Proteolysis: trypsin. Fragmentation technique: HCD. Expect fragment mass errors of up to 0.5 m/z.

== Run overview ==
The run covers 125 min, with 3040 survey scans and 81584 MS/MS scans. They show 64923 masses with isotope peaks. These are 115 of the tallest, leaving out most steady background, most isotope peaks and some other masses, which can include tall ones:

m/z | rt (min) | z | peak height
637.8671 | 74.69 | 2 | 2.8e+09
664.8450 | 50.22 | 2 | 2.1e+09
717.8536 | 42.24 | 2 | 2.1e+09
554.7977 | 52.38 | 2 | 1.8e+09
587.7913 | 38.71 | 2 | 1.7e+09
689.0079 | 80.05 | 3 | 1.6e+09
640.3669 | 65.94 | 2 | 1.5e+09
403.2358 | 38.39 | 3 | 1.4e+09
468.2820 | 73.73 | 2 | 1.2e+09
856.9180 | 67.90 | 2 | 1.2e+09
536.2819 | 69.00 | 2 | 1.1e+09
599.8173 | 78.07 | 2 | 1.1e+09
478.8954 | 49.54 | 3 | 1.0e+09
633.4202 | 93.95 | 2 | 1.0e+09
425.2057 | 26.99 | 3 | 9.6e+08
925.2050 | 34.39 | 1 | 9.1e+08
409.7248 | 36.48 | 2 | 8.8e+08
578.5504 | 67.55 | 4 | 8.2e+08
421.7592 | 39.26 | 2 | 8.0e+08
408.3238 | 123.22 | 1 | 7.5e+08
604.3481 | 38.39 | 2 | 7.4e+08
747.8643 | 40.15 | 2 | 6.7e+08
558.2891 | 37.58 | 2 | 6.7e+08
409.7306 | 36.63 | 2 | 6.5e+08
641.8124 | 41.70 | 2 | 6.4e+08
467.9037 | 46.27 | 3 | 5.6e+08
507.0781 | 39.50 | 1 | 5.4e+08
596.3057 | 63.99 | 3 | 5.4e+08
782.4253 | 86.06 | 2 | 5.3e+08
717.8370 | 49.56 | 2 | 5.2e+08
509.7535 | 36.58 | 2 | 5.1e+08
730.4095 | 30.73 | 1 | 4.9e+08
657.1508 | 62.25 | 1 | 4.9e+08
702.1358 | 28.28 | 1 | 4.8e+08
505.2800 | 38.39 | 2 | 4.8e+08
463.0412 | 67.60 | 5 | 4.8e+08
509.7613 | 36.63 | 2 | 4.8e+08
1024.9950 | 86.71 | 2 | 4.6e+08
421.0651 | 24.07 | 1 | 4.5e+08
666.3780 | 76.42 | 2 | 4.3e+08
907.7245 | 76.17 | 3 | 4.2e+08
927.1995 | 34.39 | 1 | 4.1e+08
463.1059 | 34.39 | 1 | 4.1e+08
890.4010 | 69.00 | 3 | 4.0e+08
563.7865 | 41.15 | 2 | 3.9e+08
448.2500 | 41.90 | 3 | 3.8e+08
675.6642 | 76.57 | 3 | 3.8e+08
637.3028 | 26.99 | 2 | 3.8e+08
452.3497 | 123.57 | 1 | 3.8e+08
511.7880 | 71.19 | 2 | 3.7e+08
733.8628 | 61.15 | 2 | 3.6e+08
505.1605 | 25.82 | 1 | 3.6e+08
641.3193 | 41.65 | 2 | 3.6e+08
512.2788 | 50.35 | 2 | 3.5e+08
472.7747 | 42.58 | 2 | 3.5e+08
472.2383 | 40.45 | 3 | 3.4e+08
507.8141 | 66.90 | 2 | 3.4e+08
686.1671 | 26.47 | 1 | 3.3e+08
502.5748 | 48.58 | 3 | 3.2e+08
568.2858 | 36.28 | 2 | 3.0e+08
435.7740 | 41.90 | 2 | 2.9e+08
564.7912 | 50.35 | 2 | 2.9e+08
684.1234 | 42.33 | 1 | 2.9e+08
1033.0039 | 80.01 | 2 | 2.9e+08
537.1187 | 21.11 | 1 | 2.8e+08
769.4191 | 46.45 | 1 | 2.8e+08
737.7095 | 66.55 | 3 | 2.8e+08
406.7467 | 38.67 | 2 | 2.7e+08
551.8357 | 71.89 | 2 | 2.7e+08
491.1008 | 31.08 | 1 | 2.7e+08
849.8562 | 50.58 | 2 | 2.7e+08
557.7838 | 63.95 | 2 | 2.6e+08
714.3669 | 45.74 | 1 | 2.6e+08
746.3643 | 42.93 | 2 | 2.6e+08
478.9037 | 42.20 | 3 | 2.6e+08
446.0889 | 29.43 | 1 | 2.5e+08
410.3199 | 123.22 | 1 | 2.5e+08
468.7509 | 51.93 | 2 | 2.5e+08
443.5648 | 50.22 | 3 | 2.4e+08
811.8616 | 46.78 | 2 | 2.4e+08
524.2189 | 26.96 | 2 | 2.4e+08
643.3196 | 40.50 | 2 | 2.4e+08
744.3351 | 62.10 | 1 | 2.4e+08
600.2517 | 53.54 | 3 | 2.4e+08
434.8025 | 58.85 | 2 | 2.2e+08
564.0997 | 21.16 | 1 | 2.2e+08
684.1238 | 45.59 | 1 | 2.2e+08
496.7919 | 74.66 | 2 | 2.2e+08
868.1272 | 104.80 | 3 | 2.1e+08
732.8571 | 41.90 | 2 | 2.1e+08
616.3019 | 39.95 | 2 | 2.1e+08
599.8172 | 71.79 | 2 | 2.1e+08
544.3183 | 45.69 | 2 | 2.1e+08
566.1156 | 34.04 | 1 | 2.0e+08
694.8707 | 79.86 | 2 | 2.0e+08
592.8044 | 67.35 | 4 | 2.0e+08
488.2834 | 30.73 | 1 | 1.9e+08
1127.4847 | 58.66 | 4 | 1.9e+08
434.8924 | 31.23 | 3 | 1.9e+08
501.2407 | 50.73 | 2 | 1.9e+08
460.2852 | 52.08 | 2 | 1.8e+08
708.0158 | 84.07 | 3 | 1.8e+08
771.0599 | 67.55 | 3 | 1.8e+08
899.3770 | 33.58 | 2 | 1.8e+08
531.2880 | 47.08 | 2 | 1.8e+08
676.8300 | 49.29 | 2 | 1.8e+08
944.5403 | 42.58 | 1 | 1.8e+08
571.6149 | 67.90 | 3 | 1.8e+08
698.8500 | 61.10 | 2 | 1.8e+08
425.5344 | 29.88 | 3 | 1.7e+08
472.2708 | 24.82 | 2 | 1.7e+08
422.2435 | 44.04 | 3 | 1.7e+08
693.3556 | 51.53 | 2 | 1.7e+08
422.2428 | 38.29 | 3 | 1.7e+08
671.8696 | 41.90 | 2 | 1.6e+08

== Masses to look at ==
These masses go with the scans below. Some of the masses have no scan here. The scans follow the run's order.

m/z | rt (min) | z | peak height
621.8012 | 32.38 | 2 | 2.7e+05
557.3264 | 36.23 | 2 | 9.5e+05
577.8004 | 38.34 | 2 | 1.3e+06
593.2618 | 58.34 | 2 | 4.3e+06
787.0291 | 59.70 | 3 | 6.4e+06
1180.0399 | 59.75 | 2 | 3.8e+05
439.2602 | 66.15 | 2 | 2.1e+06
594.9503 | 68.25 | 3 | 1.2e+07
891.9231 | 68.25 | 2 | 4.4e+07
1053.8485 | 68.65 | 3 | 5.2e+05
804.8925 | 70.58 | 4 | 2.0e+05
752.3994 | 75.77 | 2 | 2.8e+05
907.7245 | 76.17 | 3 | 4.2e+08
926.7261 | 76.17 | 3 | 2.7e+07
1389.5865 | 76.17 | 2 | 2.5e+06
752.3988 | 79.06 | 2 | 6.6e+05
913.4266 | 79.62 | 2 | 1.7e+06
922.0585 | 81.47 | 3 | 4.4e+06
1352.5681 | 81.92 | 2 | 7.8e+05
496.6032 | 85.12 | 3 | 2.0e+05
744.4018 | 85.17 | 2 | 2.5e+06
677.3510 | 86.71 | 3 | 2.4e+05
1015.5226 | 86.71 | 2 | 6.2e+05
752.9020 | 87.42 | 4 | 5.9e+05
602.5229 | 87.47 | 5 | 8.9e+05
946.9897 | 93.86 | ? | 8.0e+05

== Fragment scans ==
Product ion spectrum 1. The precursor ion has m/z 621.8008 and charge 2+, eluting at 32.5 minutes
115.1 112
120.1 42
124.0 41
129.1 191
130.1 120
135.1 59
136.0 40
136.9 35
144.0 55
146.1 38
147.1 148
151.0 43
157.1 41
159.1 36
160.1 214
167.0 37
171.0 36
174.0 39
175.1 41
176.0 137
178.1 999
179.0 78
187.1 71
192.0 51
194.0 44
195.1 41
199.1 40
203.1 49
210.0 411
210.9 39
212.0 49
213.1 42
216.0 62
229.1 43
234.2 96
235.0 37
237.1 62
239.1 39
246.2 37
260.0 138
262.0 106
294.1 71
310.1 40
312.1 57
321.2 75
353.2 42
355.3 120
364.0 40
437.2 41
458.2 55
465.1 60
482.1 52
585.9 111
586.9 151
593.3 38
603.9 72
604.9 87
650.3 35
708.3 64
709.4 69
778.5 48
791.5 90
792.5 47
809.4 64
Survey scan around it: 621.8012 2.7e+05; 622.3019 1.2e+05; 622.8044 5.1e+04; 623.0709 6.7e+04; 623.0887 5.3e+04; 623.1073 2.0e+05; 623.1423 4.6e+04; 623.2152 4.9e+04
Peak labels: nothing assigned
Top candidate: no confident match

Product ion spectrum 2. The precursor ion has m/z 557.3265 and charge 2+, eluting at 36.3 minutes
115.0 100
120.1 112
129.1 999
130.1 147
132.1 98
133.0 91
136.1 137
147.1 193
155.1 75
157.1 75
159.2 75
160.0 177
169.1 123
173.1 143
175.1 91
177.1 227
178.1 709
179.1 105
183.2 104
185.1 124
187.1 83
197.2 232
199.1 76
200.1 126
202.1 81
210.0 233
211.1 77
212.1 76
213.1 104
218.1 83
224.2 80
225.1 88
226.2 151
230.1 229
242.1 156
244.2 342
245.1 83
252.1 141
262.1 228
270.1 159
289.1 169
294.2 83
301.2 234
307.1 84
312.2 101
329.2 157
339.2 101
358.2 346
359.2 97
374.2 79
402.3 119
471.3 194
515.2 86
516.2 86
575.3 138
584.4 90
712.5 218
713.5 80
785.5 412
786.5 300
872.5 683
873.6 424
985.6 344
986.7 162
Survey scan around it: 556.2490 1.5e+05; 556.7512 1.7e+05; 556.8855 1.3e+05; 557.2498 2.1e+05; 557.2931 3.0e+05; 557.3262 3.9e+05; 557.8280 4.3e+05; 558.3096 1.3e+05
Peak labels: y1 +K (147.1), y2 +P (244.2), y3 +G (301.2), y4 +G (358.2), y5 +L (471.3), y6 +I (584.4), y8 +GA (712.5), y9 +C(+57.02) (872.5), y10 +L (985.6), b2 +KL (242.1), b3 +C(+57.02) (402.3), y1-18 (129.1), y2-18 (226.2), b2-18 (224.2), b2-17 (225.1), a3 (374.2), y4 13C (359.2), y8 13C (713.5), y9 13C (873.6), y10 13C (986.7)
Top candidate: KLC(+57.02)GAILGGPK (confidence 0.99)

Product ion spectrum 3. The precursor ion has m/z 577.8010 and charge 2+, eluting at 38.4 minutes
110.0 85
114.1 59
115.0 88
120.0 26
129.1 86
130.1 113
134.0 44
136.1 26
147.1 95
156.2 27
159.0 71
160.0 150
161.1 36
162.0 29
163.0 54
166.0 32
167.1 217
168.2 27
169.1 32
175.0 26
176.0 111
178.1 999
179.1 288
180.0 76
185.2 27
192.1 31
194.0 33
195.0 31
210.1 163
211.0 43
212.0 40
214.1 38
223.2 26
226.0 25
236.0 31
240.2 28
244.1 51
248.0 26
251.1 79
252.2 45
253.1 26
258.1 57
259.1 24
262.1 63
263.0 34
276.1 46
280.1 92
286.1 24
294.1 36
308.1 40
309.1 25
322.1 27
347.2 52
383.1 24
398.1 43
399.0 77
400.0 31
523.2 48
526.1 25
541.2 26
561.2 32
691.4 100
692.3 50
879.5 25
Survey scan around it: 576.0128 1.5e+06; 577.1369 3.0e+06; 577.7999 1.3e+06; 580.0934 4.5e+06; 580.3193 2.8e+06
Peak labels: y1 +K (147.1), y2 +E (276.1), y3 +A (347.2), b2 +(+57.02)-HI (308.1), b4 +NT (523.2), b7 +WVA (879.5), y1-18 (129.1), y1-17 (130.1), y2-18 (258.1), b5-18 (691.4), a1 (167.1), a2 (280.1), imm H (110.0), imm W (159.0)
Top candidate: (+57.02)-HINTWVAEK (confidence 0.60) or H(+57.02)INTWVAEK (confidence 0.15)

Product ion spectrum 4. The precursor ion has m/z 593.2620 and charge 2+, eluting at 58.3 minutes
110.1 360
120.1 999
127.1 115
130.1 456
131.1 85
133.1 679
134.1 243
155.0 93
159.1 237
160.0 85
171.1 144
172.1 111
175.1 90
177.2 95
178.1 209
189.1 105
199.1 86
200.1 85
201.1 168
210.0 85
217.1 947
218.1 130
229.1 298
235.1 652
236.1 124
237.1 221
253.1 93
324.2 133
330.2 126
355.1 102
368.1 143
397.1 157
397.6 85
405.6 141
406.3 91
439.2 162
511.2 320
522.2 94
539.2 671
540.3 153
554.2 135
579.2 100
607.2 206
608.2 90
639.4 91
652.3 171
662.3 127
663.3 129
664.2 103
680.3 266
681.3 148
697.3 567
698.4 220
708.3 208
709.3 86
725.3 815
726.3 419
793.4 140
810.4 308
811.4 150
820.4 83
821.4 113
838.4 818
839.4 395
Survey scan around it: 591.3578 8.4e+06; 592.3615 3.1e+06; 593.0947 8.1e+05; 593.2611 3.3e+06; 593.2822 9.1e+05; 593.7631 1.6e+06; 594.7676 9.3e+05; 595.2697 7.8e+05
Peak labels: y1 +T (120.1), y2 +D (235.1), b2 +GN (172.1), b5 +DDH (539.2), b6 +W (725.3), b7 +I (838.4), y2-18 (217.1), y3-18 (330.2), b2-17 (155.0), b5-17 (522.2), b6-17 (708.3), b7-18 (820.4), imm H (110.1), imm W (159.1), b5 13C (540.3), b6-17 13C (709.3), b6 13C (726.3), b7 13C (839.4)
Top candidate: GNDDHWIIDT (confidence 0.99)

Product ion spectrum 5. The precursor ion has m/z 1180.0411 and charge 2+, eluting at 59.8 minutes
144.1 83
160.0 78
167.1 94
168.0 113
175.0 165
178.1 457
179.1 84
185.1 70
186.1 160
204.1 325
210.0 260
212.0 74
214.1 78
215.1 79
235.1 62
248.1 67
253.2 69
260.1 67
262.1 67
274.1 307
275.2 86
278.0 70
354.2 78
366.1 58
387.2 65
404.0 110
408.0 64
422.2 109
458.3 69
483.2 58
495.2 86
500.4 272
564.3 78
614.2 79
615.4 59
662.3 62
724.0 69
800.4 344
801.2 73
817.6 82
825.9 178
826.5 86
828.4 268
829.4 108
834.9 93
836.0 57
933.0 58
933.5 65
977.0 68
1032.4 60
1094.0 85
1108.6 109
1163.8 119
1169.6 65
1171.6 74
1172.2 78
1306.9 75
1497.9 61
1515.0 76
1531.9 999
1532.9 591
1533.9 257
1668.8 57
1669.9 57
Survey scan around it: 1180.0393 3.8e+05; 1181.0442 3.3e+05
Peak labels: y1 +R (175.0), y3 +VI (387.2), y4 +I (500.4), y7 +NAD (800.4), y11 (1306.9), y13 +PQ (1531.9), y14 +H (1668.8), y14^2 (834.9), y16^2 +PV (933.0), b2 +C(+57.02)S (248.1), b3 +C(+57.02) (408.0), b4 +S (495.2), b7 +PVH (828.4), y4-17 (483.2), y14-18^2 (825.9), a5 (564.3), y7 13C (801.2), b7 13C (829.4), y13 13C (1532.9), y14 13C (1669.9)
Top candidate: C(+57.02)SC(+57.02)SPVHPQQAFC(+57.02)NADIVIR (confidence 0.99)

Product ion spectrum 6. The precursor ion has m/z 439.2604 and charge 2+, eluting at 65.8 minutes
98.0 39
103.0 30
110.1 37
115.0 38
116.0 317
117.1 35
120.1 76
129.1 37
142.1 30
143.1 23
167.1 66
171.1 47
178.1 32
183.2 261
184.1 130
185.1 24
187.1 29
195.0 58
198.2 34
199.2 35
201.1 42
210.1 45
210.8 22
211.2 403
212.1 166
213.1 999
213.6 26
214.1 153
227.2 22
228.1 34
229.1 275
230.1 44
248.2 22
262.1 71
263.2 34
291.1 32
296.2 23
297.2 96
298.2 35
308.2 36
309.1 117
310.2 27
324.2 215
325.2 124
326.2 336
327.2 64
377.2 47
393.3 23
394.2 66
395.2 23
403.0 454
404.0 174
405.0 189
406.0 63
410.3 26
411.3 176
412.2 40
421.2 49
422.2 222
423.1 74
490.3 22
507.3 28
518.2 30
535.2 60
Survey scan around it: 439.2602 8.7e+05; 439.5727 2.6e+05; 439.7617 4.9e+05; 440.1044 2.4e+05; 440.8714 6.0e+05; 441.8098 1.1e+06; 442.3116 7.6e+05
Peak labels: y1 +P (116.0), y2 +P (213.1), b2 +NN (229.1), y1-18 (98.0), b2-18 (211.2), b3-17 (309.1), b4-17 (422.2), a2 (201.1), y3 or b3 (326.2), b4-17 13C (423.1)
Top candidate: NNPLILPP (confidence 0.98)

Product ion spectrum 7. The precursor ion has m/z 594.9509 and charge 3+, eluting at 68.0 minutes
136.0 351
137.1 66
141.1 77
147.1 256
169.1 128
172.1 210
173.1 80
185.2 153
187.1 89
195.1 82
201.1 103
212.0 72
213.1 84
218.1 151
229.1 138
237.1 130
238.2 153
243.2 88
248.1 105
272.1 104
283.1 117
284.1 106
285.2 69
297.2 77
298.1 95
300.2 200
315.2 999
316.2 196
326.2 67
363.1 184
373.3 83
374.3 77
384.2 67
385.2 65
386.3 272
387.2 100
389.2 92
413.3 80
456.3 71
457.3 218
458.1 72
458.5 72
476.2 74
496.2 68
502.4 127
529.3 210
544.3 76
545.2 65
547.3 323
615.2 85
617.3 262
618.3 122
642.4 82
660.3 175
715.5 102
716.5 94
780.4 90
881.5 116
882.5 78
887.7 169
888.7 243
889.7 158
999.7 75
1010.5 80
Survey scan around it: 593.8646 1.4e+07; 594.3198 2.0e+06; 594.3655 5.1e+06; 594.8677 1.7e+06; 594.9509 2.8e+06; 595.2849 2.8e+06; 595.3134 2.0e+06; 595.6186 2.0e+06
Peak labels: y1 +K (147.1), y2 +A (218.1), y3 +P (315.2), y4 +A (386.3), y5 +A (457.3), y6 +C(+57.02) (617.3), y7 +Y (780.4), y8 +T (881.5), y9 +E (1010.5), b2 +SC(+57.02) (248.1), b3 +D (363.1), b4 +L (476.2), b5 +A (547.3), b6 +L (660.3), b9^2 +LET (502.4), y2-17 (201.1), y3-18 (297.2), b5-18 (529.3), b6-18 (642.4), imm Y (136.0), y4 13C (387.2), y6 13C (618.3), y8 13C (882.5)
Top candidate: SC(+57.02)DLALLETYC(+57.02)AAPAK (confidence 0.99)

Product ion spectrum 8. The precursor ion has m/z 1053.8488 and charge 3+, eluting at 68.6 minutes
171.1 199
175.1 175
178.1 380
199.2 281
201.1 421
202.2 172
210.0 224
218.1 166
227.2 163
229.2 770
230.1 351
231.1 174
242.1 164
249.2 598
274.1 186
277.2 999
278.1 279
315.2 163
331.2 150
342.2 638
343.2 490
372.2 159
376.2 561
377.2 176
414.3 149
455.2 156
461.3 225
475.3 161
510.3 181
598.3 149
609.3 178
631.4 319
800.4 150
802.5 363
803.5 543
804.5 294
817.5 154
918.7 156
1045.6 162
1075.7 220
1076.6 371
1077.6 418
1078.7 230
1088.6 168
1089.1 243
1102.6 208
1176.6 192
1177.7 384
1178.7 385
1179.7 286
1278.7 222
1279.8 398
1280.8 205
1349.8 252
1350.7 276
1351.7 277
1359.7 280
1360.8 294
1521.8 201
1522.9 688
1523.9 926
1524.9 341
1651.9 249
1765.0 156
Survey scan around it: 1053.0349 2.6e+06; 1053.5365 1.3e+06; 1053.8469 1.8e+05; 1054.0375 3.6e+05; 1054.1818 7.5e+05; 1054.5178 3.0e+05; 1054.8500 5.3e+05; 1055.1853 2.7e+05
Peak labels: y2 +AK (218.1), y4 +NE (461.3), y6 +AV (631.4), y10 (1045.6), y11 +G (1102.6), y13 +PC(+57.02) (1359.7), y20^2 (1088.6), b2 +YL (277.2), b3 +V (376.2), b4 +V (475.3), b11^2 (598.3), y2-17 (201.1), b20-18^2 (1077.6), a2 (249.2), b11-18 or y22-18^2 (1176.6), b3 13C (377.2), y13 13C (1360.8)
Top candidate: YLVVVTDGHPLEGYKEPC(+57.02)GGLEDAVNEAK (confidence 0.90)

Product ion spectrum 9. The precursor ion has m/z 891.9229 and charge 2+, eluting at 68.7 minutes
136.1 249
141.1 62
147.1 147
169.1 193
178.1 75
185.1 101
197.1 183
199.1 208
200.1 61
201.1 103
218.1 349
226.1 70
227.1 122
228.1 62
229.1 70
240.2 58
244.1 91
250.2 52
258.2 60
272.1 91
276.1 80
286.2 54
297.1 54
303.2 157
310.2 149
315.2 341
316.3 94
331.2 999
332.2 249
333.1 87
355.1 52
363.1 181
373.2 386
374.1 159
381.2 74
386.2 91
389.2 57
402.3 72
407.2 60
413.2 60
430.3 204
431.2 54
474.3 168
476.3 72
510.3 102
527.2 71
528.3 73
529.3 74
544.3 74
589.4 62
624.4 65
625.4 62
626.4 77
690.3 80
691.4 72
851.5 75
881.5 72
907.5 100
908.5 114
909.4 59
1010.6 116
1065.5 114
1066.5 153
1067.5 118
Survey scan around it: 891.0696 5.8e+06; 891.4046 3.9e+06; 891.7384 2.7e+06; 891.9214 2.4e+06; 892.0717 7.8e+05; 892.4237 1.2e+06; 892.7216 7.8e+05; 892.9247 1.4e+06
Same neutral mass as scan 7, in a different charge state. The peaks in common include scan 7's b3, b4, y1, y2, y3, y4, y8 and y9.
Peak labels: y1 +K (147.1), y2 +A (218.1), y3 +P (315.2), y4 +A (386.2), y8 (881.5), y9 +E (1010.6), b3 +SC(+57.02)D (363.1), b4 +L (476.3), y2-17 (201.1), y3-18 (297.1), b5-18 (529.3), imm Y (136.1)
Top candidate: SC(+57.02)DLALLETYC(+57.02)AAPAK (confidence 0.99)

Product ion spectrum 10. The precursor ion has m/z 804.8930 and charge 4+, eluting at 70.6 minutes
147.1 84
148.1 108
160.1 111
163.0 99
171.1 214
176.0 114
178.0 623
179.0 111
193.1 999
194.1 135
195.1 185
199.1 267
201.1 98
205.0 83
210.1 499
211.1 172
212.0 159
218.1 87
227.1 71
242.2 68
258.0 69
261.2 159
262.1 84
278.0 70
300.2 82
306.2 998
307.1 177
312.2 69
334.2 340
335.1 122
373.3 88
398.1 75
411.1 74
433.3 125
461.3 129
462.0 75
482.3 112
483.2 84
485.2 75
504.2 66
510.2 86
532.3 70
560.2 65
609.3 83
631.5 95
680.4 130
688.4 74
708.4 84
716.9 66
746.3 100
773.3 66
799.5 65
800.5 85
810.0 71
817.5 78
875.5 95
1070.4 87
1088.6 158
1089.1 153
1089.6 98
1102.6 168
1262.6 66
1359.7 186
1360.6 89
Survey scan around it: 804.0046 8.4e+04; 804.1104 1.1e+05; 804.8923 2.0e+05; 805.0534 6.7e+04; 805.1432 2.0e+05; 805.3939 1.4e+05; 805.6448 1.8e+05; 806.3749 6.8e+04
Against scan 8, this peptide measures about 57.02 Da heavier. Recurring here: that scan's y2, y4, y11, y13 and y20^2. Shifted by that mass: that scan's b2 to 334.2, b3 to 433.3, b4 to 532.3.
Peak labels: y1 +K (147.1), y2 +A (218.1), y4 +NE (461.3), y5 +V (560.2), y7 +DA (746.3), y8 +E (875.5), y11 +GGL (1102.6), y12 +C(+57.02) (1262.6), y13 +P (1359.7), y13^2 (680.4), y20^2 (1088.6), b2 +(+57.02)-YL (334.2), b3 +V (433.3), b4 +V (532.3), y2-17 (201.1), a1 (193.1), a2 (306.2), b5 or y6 (631.5), y13 13C (1360.6)
Top candidate: (+57.02)-YLVVVTDGHPLEGYKEPC(+57.02)GGLEDAVNEAK (confidence 0.70)

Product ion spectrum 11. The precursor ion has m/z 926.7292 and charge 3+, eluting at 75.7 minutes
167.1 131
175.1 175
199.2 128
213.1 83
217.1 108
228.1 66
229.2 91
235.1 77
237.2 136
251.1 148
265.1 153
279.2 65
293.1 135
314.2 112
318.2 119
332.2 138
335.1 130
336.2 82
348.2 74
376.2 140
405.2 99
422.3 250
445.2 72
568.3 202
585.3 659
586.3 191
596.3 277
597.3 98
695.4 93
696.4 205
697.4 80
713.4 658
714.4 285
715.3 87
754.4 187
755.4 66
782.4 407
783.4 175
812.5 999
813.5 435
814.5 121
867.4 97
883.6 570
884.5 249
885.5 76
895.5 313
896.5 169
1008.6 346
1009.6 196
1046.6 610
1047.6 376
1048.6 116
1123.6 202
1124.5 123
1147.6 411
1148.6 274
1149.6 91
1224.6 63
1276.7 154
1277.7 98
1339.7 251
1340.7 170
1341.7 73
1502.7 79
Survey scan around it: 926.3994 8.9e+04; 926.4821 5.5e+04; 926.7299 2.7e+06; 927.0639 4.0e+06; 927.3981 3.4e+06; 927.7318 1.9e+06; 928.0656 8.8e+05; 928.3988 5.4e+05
Peak labels: y1 +R (175.1), y2 +C(+57.02) (335.1), y3 +S (422.3), y4 +Y (585.3), y5 +Q (713.4), y6 +V (812.5), y7 +A (883.6), y8 +Y (1046.6), y9 +T (1147.6), y10 +E (1276.7), b5 (596.3), b6 +W (782.4), b7 +I (895.5), b8 +I (1008.6), b9 +D (1123.6), b10 +T (1224.6), b11 +D (1339.7), b12 +Y (1502.7), y2-17 (318.2), y3-17 (405.2), y5-18 (695.4), y5-17 (696.4), a6 (754.4), a5 or y4-17 (568.3), y4 13C (586.3), b5 13C (597.3), y5-17 13C (697.4), y5 13C (714.4), b6 13C (783.4), y6 13C (813.5), y7 13C (884.5), b7 13C (896.5), b8 13C (1009.6), y8 13C (1047.6), b9 13C (1124.5), y9 13C (1148.6), y10 13C (1277.7), b11 13C (1340.7)
Top candidate: GNDDH(+57.02)WIIDTDYETYAVQYSC(+57.02)R (confidence 0.25) or (+57.02)-GNDDHWIIDTDYETYAVQYSC(+57.02)R (confidence 0.25) or GND(+57.02)DHWIIDTDYETYAVQYSC(+57.02)R (confidence 0.05) or GNDD(+57.02)HWIIDTDYETYAVQYSC(+57.02)R (confidence 0.05)

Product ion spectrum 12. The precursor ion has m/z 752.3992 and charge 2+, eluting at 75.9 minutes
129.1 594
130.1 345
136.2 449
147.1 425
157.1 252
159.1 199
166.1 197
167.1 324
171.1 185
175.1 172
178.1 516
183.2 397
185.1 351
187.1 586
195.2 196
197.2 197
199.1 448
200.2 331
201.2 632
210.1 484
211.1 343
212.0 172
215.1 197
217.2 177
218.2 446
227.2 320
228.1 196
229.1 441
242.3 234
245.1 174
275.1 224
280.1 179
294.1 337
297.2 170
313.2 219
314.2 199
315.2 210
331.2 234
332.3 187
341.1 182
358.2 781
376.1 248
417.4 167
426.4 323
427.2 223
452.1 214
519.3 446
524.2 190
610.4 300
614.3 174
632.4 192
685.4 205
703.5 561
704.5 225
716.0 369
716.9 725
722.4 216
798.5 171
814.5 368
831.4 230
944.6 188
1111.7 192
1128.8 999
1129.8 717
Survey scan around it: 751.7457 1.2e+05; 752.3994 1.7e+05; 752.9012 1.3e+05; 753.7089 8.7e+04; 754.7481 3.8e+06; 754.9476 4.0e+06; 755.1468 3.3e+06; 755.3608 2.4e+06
Peak labels: y1 +K (147.1), y2 +A (218.2), y3 +L (331.2), y5 +GM (519.3), y6 +L (632.4), y7 +A (703.5), y8 +Q (831.4), y9 +I (944.6), y11 +PS (1128.8), b2 +EV (229.1), b3 +M(+15.99) (376.1), y1-18 (129.1), y3-18 (313.2), y6-18 (614.3), y7-18 (685.4), b3-18 (358.2), a2 (201.2), y7 13C (704.5), y11 13C (1129.8)
Top candidate: EVM(+15.99)PSIQALGMLAK (confidence 0.99)

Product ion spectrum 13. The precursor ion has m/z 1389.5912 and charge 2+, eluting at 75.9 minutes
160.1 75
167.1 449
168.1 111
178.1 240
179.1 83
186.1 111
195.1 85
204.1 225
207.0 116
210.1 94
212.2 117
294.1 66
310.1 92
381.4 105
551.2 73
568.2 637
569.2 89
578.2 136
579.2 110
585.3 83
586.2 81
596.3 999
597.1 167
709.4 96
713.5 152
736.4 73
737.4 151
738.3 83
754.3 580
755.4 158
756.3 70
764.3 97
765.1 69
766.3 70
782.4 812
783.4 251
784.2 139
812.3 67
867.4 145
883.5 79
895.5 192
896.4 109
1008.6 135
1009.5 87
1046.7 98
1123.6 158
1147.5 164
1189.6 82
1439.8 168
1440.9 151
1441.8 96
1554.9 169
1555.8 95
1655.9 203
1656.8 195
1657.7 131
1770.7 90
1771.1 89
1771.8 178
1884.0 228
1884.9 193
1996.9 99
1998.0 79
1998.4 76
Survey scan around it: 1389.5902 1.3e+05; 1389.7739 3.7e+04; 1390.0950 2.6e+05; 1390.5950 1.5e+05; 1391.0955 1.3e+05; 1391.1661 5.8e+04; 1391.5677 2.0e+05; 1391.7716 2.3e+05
Peak labels: y4 (585.3), y5 +Q (713.5), y6 +V (812.3), y7 +A (883.5), y8 +Y (1046.7), y9 +T (1147.5), y11 +YE (1439.8), y12 +D (1554.9), y13 +T (1655.9), y14 +D (1770.7), y15 +I (1884.0), b5 (596.3), b6 +W (782.4), b7 +I (895.5), b8 +I (1008.6), b9 +D (1123.6), b2-17 (212.2), b5-18 (578.2), b6-18 (764.3), a6 (754.3), a5 or y4-17 (568.2), b5 13C (597.1), b6 13C (783.4), b7 13C (896.4), b8 13C (1009.5), y11 13C (1440.9), y12 13C (1555.8), y13 13C (1656.8), y15 13C (1884.9)
Top candidate: (+57.02)-GNDDHWIIDTDYETYAVQYSC(+57.02)R (confidence 0.65) or GNDDH(+57.02)WIIDTDYETYAVQYSC(+57.02)R (confidence 0.05)

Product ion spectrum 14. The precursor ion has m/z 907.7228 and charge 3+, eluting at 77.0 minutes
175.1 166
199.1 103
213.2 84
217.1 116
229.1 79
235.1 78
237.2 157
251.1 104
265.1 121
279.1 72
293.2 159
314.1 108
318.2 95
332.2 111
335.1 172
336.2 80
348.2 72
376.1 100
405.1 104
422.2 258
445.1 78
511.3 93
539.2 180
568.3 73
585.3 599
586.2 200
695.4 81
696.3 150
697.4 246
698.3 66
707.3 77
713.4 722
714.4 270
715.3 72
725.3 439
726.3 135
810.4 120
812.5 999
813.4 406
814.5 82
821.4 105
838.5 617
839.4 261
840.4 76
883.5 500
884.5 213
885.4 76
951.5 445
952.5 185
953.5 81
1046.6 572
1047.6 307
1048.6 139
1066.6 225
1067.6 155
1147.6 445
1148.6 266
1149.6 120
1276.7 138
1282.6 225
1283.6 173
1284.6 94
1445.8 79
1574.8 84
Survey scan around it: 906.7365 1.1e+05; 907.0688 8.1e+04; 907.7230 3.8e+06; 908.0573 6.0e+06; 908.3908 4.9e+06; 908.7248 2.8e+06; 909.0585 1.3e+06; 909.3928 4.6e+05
Peak labels: y1 +R (175.1), y2 +C(+57.02) (335.1), y3 +S (422.2), y4 +Y (585.3), y4^2 (293.2), y5 +Q (713.4), y6 +V (812.5), y7 +A (883.5), y8 +Y (1046.6), y9 +T (1147.6), y10 +E (1276.7), b5 (539.2), b6 +W (725.3), b8 +II (951.5), b9 +D (1066.6), b11 +TD (1282.6), b12 +Y (1445.8), b13 +E (1574.8), y2-17 (318.2), y4-17 (568.3), y5-18 (695.4), y5-17 (696.3), y5-18^2 (348.2), b6-18 (707.3), b7-17 (821.4), a5 (511.3), a6 (697.4), a7 (810.4), b14^2 or b7 (838.5), y4 13C (586.2), y5 13C (714.4), b6 13C (726.3), y6 13C (813.4), y7 13C (884.5), b8 13C (952.5), y8 13C (1047.6), b9 13C (1067.6), y9 13C (1148.6), b11 13C (1283.6)
Top candidate: GNDDHWIIDTDYETYAVQYSC(+57.02)R (confidence 0.99)

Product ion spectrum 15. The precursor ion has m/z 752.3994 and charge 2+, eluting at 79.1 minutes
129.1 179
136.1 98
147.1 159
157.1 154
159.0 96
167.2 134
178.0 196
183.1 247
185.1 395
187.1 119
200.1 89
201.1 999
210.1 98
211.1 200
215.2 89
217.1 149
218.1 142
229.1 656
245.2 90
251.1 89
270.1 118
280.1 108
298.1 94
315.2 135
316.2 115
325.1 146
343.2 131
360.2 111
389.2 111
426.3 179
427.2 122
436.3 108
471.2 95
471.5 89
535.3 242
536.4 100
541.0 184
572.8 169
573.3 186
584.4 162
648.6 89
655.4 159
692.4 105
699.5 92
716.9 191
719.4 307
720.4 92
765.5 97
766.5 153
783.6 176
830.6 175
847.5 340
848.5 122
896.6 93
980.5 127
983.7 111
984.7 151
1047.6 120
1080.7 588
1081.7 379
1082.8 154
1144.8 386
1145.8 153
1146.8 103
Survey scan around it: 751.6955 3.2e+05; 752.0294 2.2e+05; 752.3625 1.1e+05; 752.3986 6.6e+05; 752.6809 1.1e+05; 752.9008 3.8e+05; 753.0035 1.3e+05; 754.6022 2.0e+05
Same precursor as scan 12, but 3 min later. A modification may sit on another residue here, which would move the fragments between the two sites. Recurring here: scan 12's b2, y1 and y2.
Peak labels: y1 +K (147.1), y2 +A (218.1), y5 +GM(+15.99)L (535.3), y7 +AL (719.4), y8 +Q (847.5), y10 +SI (1047.6), y11 +P (1144.8), b2 +EV (229.1), b3 +M (360.2), y1-18 (129.1), y2-18 (200.1), b2-18 (211.1), a2 (201.1), y5 13C (536.4), y7 13C (720.4), y8 13C (848.5), y11 13C (1145.8)
Top candidate: EVMPSIQALGM(+15.99)LAK (confidence 0.99)

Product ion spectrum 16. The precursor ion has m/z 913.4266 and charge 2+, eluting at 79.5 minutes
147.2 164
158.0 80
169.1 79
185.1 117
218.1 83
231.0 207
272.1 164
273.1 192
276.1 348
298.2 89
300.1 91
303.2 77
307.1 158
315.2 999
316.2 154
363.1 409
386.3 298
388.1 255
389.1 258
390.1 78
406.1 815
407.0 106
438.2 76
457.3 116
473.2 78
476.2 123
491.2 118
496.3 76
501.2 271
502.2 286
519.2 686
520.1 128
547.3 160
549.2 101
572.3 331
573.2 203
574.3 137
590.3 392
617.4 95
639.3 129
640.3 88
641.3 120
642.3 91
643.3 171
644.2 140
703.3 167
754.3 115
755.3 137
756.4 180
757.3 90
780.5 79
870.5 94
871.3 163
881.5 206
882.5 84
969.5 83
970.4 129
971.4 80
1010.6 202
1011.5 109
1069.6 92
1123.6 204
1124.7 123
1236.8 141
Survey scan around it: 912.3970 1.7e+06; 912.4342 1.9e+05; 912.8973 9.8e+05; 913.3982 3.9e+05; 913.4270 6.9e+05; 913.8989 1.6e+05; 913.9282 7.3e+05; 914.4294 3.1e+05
Relative to scan 9, the neutral mass is about 43.01 Da heavier. Shared peaks include scan 9's y1, y2, y3, y4, y8 and y9. Shifted by that mass: scan 9's b3 to 406.1, b4 to 519.2.
Peak labels: y1 +K (147.2), y2 +A (218.1), y3 +P (315.2), y4 +A (386.3), y5 +A (457.3), y6 +C(+57.02) (617.4), y7 +Y (780.5), y8 +T (881.5), y9 +E (1010.6), y10 +L (1123.6), y11 +L (1236.8), b3 +(+43.01)-SC(+57.02)D (406.1), b4 +L (519.2), b5 +A (590.3), b6 +L (703.3), y3-17 (298.2), b2-18 (273.1), b3-18 (388.1), b4-18 (501.2), b5-18 (572.3), a4 (491.2), b3 13C (407.0), b4 13C (520.1), y8 13C (882.5), y9 13C (1011.5), y10 13C (1124.7)
Top candidate: (+43.01)-SC(+57.02)DLALLETYC(+57.02)AAPAK (confidence 0.85)

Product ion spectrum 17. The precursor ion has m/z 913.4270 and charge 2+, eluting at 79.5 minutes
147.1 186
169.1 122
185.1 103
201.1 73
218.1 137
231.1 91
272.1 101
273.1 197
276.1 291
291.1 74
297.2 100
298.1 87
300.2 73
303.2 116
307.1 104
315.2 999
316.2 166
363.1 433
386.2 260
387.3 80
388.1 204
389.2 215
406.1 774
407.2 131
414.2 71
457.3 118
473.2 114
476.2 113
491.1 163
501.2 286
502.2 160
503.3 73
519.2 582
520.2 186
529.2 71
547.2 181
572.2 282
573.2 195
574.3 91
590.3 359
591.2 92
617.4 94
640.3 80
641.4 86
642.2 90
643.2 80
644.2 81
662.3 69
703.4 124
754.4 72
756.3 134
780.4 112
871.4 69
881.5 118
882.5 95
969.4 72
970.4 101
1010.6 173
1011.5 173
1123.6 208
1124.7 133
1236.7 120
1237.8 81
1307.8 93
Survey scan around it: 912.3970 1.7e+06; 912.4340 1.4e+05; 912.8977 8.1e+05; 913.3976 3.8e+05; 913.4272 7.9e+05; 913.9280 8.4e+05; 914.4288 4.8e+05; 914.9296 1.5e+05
Same precursor as scan 16 and at about the same time. The peaks in common include that scan's y4, y5, y6, y7, y8, y9, y10 and y11.
Peak labels: y1 +K (147.1), y2 +A (218.1), y3 +P (315.2), y4 +A (386.2), y5 +A (457.3), y6 +C(+57.02) (617.4), y7 +Y (780.4), y8 +T (881.5), y9 +E (1010.6), y10 +L (1123.6), y11 +L (1236.7), y12 +A (1307.8), b2 +(+43.01)-SC(+57.02) (291.1), b3 +D (406.1), b4 +L (519.2), b5 +A (590.3), b6 +L (703.4), y2-17 (201.1), y3-18 (297.2), b2-18 (273.1), b3-18 (388.1), b4-18 (501.2), b5-18 (572.2), a4 (491.1), y4 13C (387.3), b3 13C (407.2), b4 13C (520.2), b5 13C (591.2), y10 13C (1124.7), y11 13C (1237.8)
Top candidate: (+43.01)-SC(+57.02)DLALLETYC(+57.02)AAPAK (confidence 0.85)

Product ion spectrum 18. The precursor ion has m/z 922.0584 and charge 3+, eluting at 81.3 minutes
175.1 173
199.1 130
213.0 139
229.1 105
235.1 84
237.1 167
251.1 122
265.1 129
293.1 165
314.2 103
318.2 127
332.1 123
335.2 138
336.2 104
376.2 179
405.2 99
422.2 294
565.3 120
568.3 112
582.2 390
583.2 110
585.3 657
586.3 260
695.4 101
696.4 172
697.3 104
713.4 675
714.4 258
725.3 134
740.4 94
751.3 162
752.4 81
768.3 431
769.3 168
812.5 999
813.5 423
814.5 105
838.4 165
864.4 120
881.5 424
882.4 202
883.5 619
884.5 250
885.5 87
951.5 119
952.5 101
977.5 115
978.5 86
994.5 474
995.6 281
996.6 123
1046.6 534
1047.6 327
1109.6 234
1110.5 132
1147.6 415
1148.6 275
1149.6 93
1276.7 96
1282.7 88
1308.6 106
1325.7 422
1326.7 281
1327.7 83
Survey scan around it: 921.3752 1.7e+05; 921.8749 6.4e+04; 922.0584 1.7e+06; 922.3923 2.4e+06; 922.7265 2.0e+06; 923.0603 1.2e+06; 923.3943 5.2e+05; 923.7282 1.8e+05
Compared with scan 14, this peptide measures about 43.01 Da heavier. The peaks in common include that scan's y3, y4, y5, y6, y7, y8, y9 and y10. Moved by the same mass: that scan's b5 to 582.2, b6 to 768.3, b8 to 994.5, b9 to 1109.6, b11 to 1325.7.
Peak labels: y1 +R (175.1), y2 +C(+57.02) (335.2), y3 +S (422.2), y4 +Y (585.3), y5 +Q (713.4), y6 +V (812.5), y7 +A (883.5), y8 +Y (1046.6), y9 +T (1147.6), y10 +E (1276.7), b5 (582.2), b6 +W (768.3), b7 +I (881.5), b8 +I (994.5), b9 +D (1109.6), b11 +TD (1325.7), y2-17 (318.2), y3-17 (405.2), y4-17 (568.3), y5-18 (695.4), y5-17 (696.4), b5-17 (565.3), b6-17 (751.3), b7-17 (864.4), b5 13C (583.2), y4 13C (586.3), y5 13C (714.4), b6-17 13C (752.4), b6 13C (769.3), y6 13C (813.5), b7 13C (882.4), y7 13C (884.5), b8 13C (995.6), y8 13C (1047.6), b9 13C (1110.5), y9 13C (1148.6), b11 13C (1326.7)
Top candidate: (+43.01)-GNDDHWIIDTDYETYAVQYSC(+57.02)R (confidence 0.65)

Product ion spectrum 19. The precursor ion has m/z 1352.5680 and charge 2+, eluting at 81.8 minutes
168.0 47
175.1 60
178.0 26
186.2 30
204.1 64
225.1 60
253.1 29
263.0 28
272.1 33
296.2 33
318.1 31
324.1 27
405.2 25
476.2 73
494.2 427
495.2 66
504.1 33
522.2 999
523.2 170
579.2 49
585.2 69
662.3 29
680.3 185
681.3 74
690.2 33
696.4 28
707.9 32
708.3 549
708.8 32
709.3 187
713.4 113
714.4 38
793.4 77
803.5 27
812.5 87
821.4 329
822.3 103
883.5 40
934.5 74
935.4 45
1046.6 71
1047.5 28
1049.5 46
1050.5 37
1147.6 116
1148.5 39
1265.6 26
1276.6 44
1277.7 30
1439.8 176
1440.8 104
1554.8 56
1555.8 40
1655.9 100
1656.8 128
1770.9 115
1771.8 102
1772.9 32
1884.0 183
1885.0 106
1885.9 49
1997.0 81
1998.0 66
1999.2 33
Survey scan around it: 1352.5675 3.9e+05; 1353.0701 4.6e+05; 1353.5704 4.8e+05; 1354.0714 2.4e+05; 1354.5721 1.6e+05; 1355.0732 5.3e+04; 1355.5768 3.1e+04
Against scan 14, this peptide measures about 17.03 Da lighter. The peaks in common include scan 14's y1, y4, y5, y6, y7, y8, y9 and y10. Shifted by that mass: that scan's b5 to 522.2, b6 to 708.3, b8 to 934.5, b9 to 1049.5, b11 to 1265.6.
Peak labels: y1 +R (175.1), y4 +YSC(+57.02) (585.2), y5 +Q (713.4), y6 +V (812.5), y7 +A (883.5), y8 +Y (1046.6), y9 +T (1147.6), y10 +E (1276.6), y11 +Y (1439.8), y12 +D (1554.8), y13 +T (1655.9), y14 +D (1770.9), y15 +I (1884.0), y16 +I (1997.0), b5 (522.2), b6 +W (708.3), b7 +I (821.4), b8 +I (934.5), b9 +D (1049.5), b11 +TD (1265.6), y3-17 (405.2), y5-17 (696.4), b3-17 (253.1), b5-18 (504.1), b6-18 (690.2), b7-18 (803.5), a5 (494.2), a6 (680.3), a7 (793.4), b5 13C (523.2), y5 13C (714.4), b7 13C (822.3), b8 13C (935.4), y8 13C (1047.5), b9 13C (1050.5), y9 13C (1148.5), y10 13C (1277.7), y11 13C (1440.8), y12 13C (1555.8), y13 13C (1656.8), y14 13C (1771.8), y15 13C (1885.0), y16 13C (1998.0)
Top candidate: GN(-17.03)DDHWIIDTDYETYAVQYSC(+57.02)R (confidence 0.70)

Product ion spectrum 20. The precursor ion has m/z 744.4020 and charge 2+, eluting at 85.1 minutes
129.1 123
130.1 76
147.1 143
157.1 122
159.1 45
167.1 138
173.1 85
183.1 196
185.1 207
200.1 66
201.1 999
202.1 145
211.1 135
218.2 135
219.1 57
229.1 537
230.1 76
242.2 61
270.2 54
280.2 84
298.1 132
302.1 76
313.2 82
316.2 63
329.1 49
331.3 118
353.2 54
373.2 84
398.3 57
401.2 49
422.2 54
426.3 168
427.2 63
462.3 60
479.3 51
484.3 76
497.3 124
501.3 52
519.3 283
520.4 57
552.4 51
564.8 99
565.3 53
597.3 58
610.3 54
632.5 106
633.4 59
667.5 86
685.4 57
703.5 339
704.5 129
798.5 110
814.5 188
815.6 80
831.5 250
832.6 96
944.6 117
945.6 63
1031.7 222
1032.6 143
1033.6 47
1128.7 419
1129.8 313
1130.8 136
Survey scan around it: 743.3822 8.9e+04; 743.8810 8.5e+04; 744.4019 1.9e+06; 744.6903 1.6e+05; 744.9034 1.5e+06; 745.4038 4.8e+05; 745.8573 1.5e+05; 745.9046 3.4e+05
Relative to scan 12, this peptide measures about 15.99 Da lighter. Recurring here: scan 12's y2, y3, y5, y6, y7, y8, y9 and y11.
Peak labels: y1 +K (147.1), y2 +A (218.2), y3 +L (331.3), y4 +M (462.3), y5 +G (519.3), y6 +L (632.5), y7 +A (703.5), y8 +Q (831.5), y9 +I (944.6), y10 +S (1031.7), y11 +P (1128.7), y11^2 (564.8), b2 +EV (229.1), y1-18 (129.1), y2-18 (200.1), y3-18 (313.2), y5-18 (501.3), y7-18 (685.4), y8-17 (814.5), b2-18 (211.1), a2 (201.1), y5 13C (520.4), y6 13C (633.4), y7 13C (704.5), y8-17 13C (815.6), y8 13C (832.6), y9 13C (945.6), y10 13C (1032.6), y11 13C (1129.8)
Top candidate: EVMPSIQALGMLAK (confidence 0.99)

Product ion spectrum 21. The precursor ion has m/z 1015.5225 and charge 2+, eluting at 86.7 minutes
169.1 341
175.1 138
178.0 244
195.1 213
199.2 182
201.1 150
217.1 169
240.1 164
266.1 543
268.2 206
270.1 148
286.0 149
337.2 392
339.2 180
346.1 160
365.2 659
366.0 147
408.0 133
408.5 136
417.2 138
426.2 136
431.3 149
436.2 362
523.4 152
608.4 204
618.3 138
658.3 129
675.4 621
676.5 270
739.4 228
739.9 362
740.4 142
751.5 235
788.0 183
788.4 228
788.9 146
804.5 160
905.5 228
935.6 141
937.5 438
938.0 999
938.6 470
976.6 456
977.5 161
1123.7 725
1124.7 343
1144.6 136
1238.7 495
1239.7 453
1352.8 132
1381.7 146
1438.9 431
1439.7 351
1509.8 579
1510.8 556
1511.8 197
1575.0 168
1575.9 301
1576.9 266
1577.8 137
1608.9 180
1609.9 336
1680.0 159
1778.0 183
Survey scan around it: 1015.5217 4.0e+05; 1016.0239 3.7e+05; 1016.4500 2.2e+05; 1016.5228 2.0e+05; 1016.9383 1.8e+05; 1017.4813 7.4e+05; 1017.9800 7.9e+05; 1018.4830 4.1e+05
Peak labels: y1 +R (175.1), y4 +NAA (431.3), y6 +PF (675.4), y7 +E (804.5), y8 +T (905.5), y9 +A (976.6), y10 +F (1123.7), y11 +D (1238.7), y13 +SL (1438.9), y14 +A (1509.8), y15 +V (1608.9), y16 +A (1680.0), y18^2 +PP (937.5), y6-17 (658.3), y6 13C (676.5), y9 13C (977.5), y10 13C (1124.7), y11 13C (1239.7), y13 13C (1439.7), y14 13C (1510.8)
Top candidate: GVPPAVASLDFATEPFNAAR (confidence 0.99)

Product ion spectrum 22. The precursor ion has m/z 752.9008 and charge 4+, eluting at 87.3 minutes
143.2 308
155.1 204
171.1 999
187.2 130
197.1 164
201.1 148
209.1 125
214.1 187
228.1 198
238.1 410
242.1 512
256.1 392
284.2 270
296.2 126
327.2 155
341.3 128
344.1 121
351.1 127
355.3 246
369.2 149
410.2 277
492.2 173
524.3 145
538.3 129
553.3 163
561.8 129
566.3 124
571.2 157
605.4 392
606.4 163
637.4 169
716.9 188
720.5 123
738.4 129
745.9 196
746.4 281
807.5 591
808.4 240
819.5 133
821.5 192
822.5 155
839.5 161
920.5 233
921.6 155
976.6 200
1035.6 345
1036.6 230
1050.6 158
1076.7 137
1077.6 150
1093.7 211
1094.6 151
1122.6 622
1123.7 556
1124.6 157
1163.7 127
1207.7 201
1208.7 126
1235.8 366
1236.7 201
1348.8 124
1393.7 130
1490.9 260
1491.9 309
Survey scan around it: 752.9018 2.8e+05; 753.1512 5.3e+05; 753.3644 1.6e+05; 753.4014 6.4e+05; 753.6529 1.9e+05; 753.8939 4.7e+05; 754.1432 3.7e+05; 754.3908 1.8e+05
Peak labels: nothing assigned
Top candidate: unknown

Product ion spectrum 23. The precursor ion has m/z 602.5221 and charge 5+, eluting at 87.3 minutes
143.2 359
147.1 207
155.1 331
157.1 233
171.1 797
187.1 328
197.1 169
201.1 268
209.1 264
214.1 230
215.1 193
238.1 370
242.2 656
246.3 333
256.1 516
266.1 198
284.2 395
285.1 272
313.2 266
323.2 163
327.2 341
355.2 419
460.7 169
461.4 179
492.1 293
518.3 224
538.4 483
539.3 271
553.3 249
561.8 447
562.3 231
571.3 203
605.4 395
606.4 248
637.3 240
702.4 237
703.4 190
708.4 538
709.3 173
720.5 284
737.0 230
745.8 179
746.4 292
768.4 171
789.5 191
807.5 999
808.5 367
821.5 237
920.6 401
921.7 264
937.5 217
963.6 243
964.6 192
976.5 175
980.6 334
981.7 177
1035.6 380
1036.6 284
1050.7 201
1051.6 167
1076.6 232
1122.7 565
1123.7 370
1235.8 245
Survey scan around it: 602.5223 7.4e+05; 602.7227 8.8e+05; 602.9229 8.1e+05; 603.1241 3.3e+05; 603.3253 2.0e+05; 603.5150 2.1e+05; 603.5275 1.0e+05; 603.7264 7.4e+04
Peak labels: nothing assigned
Top candidate: unidentified

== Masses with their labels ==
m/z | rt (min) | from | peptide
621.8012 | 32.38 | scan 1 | unknown
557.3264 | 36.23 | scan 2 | KLC(+57.02)GAILGGPK
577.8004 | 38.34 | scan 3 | (+57.02)-HINTWVAEK (uncertain)
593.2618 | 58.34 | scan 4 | GNDDHWIIDT
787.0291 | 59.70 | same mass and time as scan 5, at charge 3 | C(+57.02)SC(+57.02)SPVHPQQAFC(+57.02)NADIVIR
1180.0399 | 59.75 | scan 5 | C(+57.02)SC(+57.02)SPVHPQQAFC(+57.02)NADIVIR
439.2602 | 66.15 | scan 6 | NNPLILPP
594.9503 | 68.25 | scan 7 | SC(+57.02)DLALLETYC(+57.02)AAPAK
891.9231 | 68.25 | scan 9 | SC(+57.02)DLALLETYC(+57.02)AAPAK
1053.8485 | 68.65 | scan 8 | YLVVVTDGHPLEGYKEPC(+57.02)GGLEDAVNEAK
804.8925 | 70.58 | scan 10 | (+57.02)-YLVVVTDGHPLEGYKEPC(+57.02)GGLEDAVNEAK (uncertain)
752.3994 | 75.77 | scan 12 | EVM(+15.99)PSIQALGMLAK
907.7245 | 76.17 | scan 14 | GNDDHWIIDTDYETYAVQYSC(+57.02)R
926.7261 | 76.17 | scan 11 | GNDDH(+57.02)WIIDTDYETYAVQYSC(+57.02)R (only a guess)
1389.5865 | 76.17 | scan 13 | (+57.02)-GNDDHWIIDTDYETYAVQYSC(+57.02)R (uncertain)
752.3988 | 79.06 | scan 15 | EVMPSIQALGM(+15.99)LAK
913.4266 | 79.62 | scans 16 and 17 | (+43.01)-SC(+57.02)DLALLETYC(+57.02)AAPAK
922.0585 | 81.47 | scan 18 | (+43.01)-GNDDHWIIDTDYETYAVQYSC(+57.02)R (uncertain)
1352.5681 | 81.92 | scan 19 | GN(-17.03)DDHWIIDTDYETYAVQYSC(+57.02)R (uncertain)
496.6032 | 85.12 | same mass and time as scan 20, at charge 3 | EVMPSIQALGMLAK
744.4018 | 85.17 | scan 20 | EVMPSIQALGMLAK
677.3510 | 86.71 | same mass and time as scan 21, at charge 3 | GVPPAVASLDFATEPFNAAR
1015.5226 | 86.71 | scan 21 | GVPPAVASLDFATEPFNAAR
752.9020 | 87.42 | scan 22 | unknown
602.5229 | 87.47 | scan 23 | unknown
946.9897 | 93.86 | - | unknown